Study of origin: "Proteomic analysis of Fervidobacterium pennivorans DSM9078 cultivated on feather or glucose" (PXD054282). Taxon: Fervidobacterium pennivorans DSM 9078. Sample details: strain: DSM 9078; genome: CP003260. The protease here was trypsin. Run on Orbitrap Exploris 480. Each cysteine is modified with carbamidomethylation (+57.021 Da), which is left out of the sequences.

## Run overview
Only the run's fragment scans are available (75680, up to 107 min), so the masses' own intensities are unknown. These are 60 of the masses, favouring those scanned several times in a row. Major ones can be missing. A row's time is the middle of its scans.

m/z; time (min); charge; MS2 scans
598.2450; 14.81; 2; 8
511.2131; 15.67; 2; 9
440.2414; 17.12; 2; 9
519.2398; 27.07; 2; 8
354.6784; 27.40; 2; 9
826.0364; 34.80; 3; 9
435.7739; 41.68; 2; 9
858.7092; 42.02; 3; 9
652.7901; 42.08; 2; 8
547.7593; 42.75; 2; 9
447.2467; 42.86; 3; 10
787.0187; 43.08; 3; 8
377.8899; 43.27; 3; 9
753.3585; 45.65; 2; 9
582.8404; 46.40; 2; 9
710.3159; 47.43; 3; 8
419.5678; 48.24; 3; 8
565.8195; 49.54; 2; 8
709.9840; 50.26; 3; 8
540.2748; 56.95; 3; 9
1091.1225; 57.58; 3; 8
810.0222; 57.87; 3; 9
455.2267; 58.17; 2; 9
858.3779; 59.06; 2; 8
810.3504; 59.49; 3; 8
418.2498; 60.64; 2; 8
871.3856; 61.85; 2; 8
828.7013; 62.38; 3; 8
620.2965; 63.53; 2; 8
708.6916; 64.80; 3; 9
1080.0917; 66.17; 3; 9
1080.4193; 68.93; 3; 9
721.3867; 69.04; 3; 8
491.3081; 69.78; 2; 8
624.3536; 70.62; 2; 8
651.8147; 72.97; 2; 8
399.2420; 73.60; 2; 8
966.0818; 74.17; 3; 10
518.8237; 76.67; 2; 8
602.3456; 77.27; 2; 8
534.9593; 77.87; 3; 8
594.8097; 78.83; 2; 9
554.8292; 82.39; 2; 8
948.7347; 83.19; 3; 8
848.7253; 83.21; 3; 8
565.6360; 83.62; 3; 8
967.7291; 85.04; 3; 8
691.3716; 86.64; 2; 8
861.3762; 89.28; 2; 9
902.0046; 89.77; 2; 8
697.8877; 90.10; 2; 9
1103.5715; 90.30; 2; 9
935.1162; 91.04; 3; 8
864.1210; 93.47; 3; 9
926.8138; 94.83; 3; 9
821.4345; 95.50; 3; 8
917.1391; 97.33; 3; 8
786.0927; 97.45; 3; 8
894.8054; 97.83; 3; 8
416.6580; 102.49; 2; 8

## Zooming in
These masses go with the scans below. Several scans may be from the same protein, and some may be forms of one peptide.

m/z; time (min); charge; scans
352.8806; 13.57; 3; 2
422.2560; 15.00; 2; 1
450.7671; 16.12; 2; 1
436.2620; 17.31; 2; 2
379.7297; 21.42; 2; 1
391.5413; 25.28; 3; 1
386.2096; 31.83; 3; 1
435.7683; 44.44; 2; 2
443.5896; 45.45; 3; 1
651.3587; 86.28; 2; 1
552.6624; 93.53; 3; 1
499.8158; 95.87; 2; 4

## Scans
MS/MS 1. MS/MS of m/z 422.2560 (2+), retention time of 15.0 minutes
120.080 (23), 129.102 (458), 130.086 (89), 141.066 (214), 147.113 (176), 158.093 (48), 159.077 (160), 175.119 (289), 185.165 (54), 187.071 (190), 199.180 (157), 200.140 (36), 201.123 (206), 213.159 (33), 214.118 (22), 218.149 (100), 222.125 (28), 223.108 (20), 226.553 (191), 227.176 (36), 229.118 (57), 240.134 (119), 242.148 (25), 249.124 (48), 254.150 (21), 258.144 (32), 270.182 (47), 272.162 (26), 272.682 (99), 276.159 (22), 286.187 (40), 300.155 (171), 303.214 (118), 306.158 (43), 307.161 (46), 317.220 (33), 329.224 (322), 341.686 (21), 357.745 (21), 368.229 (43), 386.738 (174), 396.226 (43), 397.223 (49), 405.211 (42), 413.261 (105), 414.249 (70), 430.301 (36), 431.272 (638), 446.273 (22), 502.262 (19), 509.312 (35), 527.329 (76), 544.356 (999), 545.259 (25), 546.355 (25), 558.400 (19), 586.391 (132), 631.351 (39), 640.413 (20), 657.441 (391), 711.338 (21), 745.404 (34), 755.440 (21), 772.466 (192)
Best candidate: ADIIQKR
Assignment confidence: near certain
Source protein: Large ribosomal subunit protein uL22 (rplV, H9UD92)
Explained peaks: 544.356 -> y4; 431.272 -> y3; 657.441 -> y5; 329.224 -> y5²⁺; 175.119 -> y1; 201.123 -> DI-CO internal; 772.466 -> y6; 187.071 -> b2; 386.738 -> y6²⁺; 300.155 -> b3; 159.077 -> a2; 199.180 -> II-CO internal; 303.214 -> y2; 413.261 -> y3-H2O; 272.682 -> y4²⁺; 527.329 -> y4-NH3; 414.249 -> y3-NH3; 229.118 -> DI internal; 158.093 -> y1-NH3; 286.187 -> y2-NH3; 227.176 -> II internal; 272.162 -> a3; 242.148 -> IQ internal; 755.440 -> y6-NH3; 640.413 -> y5-NH3

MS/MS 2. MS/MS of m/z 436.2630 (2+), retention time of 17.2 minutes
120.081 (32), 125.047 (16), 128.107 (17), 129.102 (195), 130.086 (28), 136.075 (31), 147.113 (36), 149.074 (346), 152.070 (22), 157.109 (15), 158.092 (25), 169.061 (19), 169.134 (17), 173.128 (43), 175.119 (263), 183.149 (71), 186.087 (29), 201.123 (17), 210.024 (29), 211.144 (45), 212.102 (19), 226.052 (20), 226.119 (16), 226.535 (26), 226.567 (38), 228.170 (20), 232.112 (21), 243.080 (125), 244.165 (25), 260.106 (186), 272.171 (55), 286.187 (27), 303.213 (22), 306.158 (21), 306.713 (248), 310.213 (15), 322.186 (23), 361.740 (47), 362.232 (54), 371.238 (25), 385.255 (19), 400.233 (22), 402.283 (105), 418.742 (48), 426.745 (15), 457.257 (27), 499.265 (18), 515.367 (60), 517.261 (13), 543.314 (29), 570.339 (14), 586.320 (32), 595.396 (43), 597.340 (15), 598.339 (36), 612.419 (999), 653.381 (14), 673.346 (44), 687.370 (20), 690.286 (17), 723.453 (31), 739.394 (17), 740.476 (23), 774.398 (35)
Best candidate: MQPIVKR
Assignment confidence: near certain
Source protein: Large ribosomal subunit protein uL22 (rplV, H9UD92)
Explained peaks: 612.419 -> y5; 175.119 -> y1; 306.713 -> y5²⁺; 260.106 -> b2; 243.080 -> b2-NH3; 402.283 -> y3; 183.149 -> PI-CO internal; 515.367 -> y4; 362.232 -> y6-NH3²⁺; 211.144 -> PI internal; 595.396 -> y5-NH3; 723.453 -> y6-NH3; 286.187 -> y2-NH3; 158.092 -> y1-NH3; 740.476 -> y6; 303.213 -> y2; 232.112 -> a2; 228.170 -> VK internal; 385.255 -> y3-NH3; 226.119 -> QP internal; 157.109 -> y1-H2O; 310.213 -> PIV internal

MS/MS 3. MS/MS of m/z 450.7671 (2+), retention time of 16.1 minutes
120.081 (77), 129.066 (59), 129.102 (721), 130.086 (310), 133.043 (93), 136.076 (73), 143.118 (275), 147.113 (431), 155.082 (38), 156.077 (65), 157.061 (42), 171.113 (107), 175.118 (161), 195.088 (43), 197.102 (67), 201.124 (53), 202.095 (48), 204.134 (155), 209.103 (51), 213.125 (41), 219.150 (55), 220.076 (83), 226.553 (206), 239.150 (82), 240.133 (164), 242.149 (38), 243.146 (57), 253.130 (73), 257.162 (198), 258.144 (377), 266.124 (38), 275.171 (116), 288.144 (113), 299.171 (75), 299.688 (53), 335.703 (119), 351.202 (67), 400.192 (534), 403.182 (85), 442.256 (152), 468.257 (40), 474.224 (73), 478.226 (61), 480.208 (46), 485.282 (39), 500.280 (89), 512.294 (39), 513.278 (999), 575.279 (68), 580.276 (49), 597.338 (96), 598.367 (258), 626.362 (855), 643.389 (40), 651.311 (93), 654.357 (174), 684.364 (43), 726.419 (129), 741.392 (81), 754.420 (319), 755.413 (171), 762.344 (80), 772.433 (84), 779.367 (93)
Best candidate: GRADIIQK
Assignment confidence: very likely
Source protein: Large ribosomal subunit protein uL22 (rplV, H9UD92)
Explained peaks: 513.278 -> b5; 626.362 -> b6; 129.102 -> y1-H2O; 400.192 -> b4; 147.113 -> y1; 258.144 -> y2-NH3; 754.420 -> b7; 130.086 -> y1-NH3; 598.367 -> a6; 257.162 -> y2-H2O; 442.256 -> prec-NH3²⁺; 275.171 -> y2; 197.102 -> b2-NH3; 485.282 -> a5; 242.149 -> IQ internal

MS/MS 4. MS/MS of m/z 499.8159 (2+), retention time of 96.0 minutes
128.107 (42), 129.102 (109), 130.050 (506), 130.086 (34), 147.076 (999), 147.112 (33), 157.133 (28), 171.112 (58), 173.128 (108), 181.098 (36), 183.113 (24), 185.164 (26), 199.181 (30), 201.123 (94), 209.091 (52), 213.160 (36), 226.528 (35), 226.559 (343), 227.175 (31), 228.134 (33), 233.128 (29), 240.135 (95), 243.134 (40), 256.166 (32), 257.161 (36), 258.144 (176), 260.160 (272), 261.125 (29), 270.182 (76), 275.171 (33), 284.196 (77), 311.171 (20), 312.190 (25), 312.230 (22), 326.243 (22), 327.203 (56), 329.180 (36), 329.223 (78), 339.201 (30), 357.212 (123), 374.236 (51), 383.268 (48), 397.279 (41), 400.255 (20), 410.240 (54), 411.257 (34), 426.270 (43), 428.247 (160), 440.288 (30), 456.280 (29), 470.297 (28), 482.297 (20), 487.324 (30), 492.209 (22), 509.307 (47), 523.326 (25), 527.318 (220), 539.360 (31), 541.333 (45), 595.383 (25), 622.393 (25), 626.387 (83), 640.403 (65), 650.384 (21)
Best candidate: KEVLATLPK
Assignment confidence: very likely
Source protein: Large ribosomal subunit protein uL22 (rplV, H9UD92)
Explained peaks: 258.144 -> b2; 357.212 -> b3; 129.102 -> y1-H2O; 240.135 -> b2-H2O; 541.333 -> b5; 130.086 -> y1-NH3; 147.112 -> y1; 256.166 -> y5-H2O²⁺; 440.288 -> y4-H2O; 339.201 -> b3-H2O; 470.297 -> b4; 523.326 -> b5-H2O

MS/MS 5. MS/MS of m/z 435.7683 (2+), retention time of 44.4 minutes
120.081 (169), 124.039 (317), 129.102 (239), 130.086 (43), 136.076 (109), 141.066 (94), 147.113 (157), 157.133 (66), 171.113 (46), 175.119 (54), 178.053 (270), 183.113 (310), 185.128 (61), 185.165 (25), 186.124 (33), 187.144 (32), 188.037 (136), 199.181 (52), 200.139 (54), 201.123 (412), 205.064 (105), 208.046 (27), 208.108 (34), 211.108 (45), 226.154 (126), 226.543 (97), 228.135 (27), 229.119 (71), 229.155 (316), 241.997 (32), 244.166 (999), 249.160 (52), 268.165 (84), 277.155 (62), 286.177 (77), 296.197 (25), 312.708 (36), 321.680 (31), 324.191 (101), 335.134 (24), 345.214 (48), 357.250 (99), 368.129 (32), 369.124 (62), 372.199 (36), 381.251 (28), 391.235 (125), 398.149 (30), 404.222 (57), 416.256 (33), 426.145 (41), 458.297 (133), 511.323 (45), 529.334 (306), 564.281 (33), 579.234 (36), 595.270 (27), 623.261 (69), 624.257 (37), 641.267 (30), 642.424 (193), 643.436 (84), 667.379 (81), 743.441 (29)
Best candidate: EVLATLPK
Assignment confidence: near certain
Source protein: Large ribosomal subunit protein uL22 (rplV, H9UD92)
Explained peaks: 244.166 -> y2; 201.123 -> a2; 529.334 -> y5; 129.102 -> y1-H2O; 642.424 -> y6; 147.113 -> y1; 458.297 -> y4; 226.154 -> y2-H2O; 324.191 -> b3-H2O; 357.250 -> y3; 268.165 -> LAT-H2O internal; 286.177 -> LAT internal; 229.119 -> b2; 211.108 -> b2-H2O; 511.323 -> y5-H2O; 130.086 -> y1-NH3; 312.708 -> y6-H2O²⁺

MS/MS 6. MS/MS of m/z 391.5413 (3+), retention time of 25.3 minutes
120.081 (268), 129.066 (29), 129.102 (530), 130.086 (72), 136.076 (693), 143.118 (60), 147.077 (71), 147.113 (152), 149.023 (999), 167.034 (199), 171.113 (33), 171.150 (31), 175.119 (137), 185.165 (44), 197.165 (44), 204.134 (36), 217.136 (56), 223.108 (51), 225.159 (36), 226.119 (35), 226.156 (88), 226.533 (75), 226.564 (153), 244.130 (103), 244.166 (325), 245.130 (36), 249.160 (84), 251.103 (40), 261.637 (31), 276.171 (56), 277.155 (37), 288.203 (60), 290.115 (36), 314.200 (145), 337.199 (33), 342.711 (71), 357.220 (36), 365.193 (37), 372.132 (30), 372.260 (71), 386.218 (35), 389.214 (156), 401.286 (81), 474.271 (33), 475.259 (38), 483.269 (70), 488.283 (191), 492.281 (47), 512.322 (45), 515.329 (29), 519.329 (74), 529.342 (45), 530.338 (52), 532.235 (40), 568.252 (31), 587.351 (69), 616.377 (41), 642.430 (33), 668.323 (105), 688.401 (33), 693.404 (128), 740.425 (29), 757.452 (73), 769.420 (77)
Best candidate: M[Oxidation]SHITVVVRD
Assignment confidence: likely
Source protein: Large ribosomal subunit protein uL22 (rplV, H9UD92), if the peptide is right
Explained peaks: 488.283 -> y4; 389.214 -> y3; 587.351 -> y5; 688.401 -> y6; 568.252 -> b5-H2O; 372.132 -> b3

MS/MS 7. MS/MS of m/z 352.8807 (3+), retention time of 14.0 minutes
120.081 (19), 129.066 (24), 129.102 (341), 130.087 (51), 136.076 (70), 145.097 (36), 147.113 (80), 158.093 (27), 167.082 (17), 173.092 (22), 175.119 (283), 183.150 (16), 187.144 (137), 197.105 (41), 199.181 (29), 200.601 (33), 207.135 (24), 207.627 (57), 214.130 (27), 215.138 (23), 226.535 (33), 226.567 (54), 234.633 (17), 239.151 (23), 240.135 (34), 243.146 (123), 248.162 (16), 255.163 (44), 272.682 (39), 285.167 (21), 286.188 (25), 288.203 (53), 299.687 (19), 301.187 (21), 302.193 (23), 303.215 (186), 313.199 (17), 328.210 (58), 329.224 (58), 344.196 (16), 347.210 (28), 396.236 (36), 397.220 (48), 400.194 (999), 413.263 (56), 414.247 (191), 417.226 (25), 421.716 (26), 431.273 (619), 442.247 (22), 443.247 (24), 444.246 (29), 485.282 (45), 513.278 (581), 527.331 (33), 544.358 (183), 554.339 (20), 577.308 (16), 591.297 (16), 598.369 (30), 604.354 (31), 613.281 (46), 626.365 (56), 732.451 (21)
Compared with scan 3, the neutral mass is about 156.10 Da heavier. The peaks in common include scan 3's b4, b5 and b6. Shifted by that mass: that scan's y1 to 303.215 (y2 here), y2 to 431.273 (y3 here).
Best candidate: GRADIIQKR
Assignment confidence: near certain
Source protein: Large ribosomal subunit protein uL22 (rplV, H9UD92)
Explained peaks: 400.194 -> b4; 431.273 -> y3; 513.278 -> b5; 175.119 -> y1; 414.247 -> y3-NH3; 303.215 -> y2; 544.358 -> y4; 329.224 -> y5²⁺; 207.627 -> y3-NH3²⁺; 413.263 -> y3-H2O; 626.365 -> b6; 485.282 -> a5; 197.105 -> b2-NH3; 272.682 -> y4²⁺; 527.331 -> y4-NH3; 200.601 -> b4²⁺; 598.369 -> a6; 158.093 -> y1-NH3; 214.130 -> b2; 286.188 -> y2-NH3; 285.167 -> b3

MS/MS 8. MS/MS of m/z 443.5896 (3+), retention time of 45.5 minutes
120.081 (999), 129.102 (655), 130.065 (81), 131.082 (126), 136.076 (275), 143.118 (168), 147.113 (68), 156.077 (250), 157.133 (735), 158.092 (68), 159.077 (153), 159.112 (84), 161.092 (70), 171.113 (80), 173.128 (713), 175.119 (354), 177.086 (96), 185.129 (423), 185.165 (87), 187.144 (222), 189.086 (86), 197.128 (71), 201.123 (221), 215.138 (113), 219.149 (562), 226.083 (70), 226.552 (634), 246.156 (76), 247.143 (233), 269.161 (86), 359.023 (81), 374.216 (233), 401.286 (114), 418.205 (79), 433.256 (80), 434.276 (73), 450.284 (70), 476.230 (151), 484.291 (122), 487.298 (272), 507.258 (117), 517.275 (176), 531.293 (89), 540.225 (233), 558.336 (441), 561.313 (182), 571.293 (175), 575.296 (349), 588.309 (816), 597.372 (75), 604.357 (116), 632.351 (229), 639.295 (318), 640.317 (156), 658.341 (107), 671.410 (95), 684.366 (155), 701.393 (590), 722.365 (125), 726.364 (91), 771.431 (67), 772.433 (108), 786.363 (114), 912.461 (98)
Best candidate: KAEELSLALQAR
Assignment confidence: very likely
Source protein: ABC-type cobalt transport system, permease component CbiQ (Ferpe_0316, H9UAB4)
Explained peaks: 558.336 -> y5; 175.119 -> y1; 487.298 -> y4; 374.216 -> y3; 658.341 -> b6; 246.156 -> y2; 158.092 -> y1-NH3; 771.431 -> b7

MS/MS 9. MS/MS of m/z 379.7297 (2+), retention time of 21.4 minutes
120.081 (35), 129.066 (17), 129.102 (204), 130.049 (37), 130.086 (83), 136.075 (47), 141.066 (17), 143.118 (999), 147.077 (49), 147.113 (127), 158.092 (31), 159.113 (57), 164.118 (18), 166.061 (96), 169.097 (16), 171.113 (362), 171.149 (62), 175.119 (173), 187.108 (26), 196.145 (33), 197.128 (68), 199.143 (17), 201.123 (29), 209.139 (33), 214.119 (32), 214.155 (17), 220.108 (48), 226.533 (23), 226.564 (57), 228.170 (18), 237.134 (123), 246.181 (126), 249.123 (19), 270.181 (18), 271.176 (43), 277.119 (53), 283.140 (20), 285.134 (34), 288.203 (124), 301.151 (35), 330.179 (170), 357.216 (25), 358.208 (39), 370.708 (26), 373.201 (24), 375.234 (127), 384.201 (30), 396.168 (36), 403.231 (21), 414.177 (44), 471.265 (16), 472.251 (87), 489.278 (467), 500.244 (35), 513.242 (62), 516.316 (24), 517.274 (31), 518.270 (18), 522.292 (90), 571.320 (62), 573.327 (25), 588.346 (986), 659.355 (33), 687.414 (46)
Best candidate: AVVNSIR
Assignment confidence: near certain
Source protein: Large ribosomal subunit protein uL22 (rplV, H9UD92)
Explained peaks: 143.118 -> a2; 588.346 -> y5; 489.278 -> y4; 171.113 -> b2; 175.119 -> y1; 375.234 -> y3; 288.203 -> y2; 472.251 -> y4-NH3; 171.149 -> VV-CO internal; 571.320 -> y5-NH3; 687.414 -> y6; 271.176 -> y2-NH3; 358.208 -> y3-NH3; 301.151 -> VNS internal; 214.119 -> VN internal; 158.092 -> y1-NH3; 201.123 -> SI internal; 283.140 -> VNS-H2O internal; 270.181 -> b3; 199.143 -> VV internal; 471.265 -> y4-H2O

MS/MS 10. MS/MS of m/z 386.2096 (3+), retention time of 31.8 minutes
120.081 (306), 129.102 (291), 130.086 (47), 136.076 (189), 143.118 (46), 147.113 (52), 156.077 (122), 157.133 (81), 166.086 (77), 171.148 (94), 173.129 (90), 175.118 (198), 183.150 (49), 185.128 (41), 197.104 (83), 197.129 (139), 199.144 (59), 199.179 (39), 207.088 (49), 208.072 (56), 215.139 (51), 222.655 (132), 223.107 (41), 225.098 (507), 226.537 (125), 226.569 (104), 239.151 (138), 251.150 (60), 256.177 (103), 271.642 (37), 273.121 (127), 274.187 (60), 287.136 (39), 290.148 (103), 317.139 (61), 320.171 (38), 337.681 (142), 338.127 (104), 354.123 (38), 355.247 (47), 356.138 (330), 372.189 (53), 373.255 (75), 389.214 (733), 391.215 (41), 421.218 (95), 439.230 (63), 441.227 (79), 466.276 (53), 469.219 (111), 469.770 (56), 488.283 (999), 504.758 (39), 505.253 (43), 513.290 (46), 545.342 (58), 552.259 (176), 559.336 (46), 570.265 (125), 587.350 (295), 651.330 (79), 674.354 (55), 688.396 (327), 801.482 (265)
Best candidate: MSHITVVVRD
Assignment confidence: near certain
Source protein: Large ribosomal subunit protein uL22 (rplV, H9UD92)
Explained peaks: 488.283 -> y4; 389.214 -> y3; 225.098 -> SH internal; 356.138 -> b3; 688.396 -> y6; 587.350 -> y5; 801.482 -> y7; 552.259 -> b5-H2O; 197.129 -> IT-H2O internal; 273.121 -> y2-NH3; 570.265 -> b5; 469.219 -> b4; 338.127 -> b3-H2O; 290.148 -> y2; 256.177 -> VR internal; 171.148 -> VV-CO internal; 197.104 -> SH-CO internal; 441.227 -> a4; 651.330 -> b6-H2O; 439.230 -> SHIT internal; 251.150 -> HI internal; 199.144 -> VV internal; 469.770 -> y8²⁺; 372.189 -> y3-NH3; 215.139 -> IT internal; 207.088 -> SH-H2O internal; 355.247 -> VVR internal; 513.290 -> y9²⁺

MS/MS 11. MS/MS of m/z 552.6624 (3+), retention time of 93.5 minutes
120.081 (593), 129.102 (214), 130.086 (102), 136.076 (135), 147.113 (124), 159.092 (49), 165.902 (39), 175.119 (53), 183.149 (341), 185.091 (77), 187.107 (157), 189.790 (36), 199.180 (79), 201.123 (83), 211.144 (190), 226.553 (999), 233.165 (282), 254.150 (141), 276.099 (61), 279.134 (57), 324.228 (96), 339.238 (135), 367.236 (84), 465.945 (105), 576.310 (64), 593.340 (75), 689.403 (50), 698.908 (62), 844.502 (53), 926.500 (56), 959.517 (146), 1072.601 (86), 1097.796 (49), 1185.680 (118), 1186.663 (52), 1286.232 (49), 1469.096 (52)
Best candidate: FIPILLDEADRIIK
Assignment confidence: very likely
Source protein: ABC-type cobalt transport system, permease component CbiQ (Ferpe_0316, H9UAB4)
Explained peaks: 120.081 -> Imm-F; 233.165 -> a2; 129.102 -> y1-H2O; 959.517 -> y8; 147.113 -> y1; 1185.680 -> y10; 465.945 -> y12³⁺; 130.086 -> y1-NH3; 324.228 -> IPI internal; 1072.601 -> y9; 593.340 -> y10²⁺; 698.908 -> b12²⁺; 844.502 -> y7; 689.403 -> y12-H2O²⁺

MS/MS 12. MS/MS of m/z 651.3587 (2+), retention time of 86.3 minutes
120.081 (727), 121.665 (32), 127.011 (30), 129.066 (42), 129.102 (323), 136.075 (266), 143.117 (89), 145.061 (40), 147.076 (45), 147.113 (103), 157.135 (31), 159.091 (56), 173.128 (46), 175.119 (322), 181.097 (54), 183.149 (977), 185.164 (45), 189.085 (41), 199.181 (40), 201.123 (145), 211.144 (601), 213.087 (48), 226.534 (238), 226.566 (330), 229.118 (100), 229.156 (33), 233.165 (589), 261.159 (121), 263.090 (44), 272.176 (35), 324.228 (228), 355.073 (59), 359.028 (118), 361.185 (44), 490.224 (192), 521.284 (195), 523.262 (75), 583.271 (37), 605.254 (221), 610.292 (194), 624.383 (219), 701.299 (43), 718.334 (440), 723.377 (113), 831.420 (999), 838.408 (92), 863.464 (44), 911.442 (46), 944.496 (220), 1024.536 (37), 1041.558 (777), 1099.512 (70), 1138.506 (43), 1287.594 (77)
Against scan 11, this peptide measures about 354.26 Da lighter. Shifted by that mass: scan 11's y8 to 605.254 (y5 here), y9 to 718.334 (y6 here), y10 to 831.420 (y7 here).
Best candidate: FIPILLDEADR
Assignment confidence: near certain
Source protein: ABC-type cobalt transport system, permease component CbiQ (Ferpe_0316, H9UAB4)
Explained peaks: 831.420 -> y7; 183.149 -> IP-CO internal; 1041.558 -> y9; 120.081 -> Imm-F; 211.144 -> IP internal; 233.165 -> a2; 718.334 -> y6; 175.119 -> y1; 324.228 -> IPI internal; 605.254 -> y5; 944.496 -> y8; 521.284 -> y9²⁺; 490.224 -> y4; 201.123 -> LD-CO internal; 261.159 -> b2; 229.118 -> LD internal; 361.185 -> y3; 701.299 -> y6-NH3; 1024.536 -> y9-NH3

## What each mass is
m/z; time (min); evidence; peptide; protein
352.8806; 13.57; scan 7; GRADIIQKR; rplV
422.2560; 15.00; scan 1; ADIIQKR; rplV
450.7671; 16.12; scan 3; GRADIIQK; rplV
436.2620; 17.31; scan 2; MQPIVKR; rplV
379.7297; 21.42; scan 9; AVVNSIR; rplV
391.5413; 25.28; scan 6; M[Oxidation]SHITVVVRD (uncertain); rplV, if the peptide is right
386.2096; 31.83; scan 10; MSHITVVVRD; rplV
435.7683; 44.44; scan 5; EVLATLPK; rplV
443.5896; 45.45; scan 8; KAEELSLALQAR; ABC-type cobalt transport system, permease component CbiQ (H9UAB4)
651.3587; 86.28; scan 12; FIPILLDEADR; ABC-type cobalt transport system, permease component CbiQ (H9UAB4)
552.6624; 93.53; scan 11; FIPILLDEADRIIK; ABC-type cobalt transport system, permease component CbiQ (H9UAB4)
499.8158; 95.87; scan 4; KEVLATLPK; rplV

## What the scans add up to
- Scans 1, 2, 3, 4, 5, 7, 9 and 10: 8 peptides of Large ribosomal subunit protein uL22 (rplV, H9UD92). These scans cover residues 1-7, 20-28, 47-53 and 119-137 of its 149 residues. Scan 6 may belong here too.
- Scans 8, 11 and 12: 3 peptides of ABC-type cobalt transport system, permease component CbiQ (Ferpe_0316, H9UAB4). These scans cover residues 148-161 and 196-207 of its 246 residues.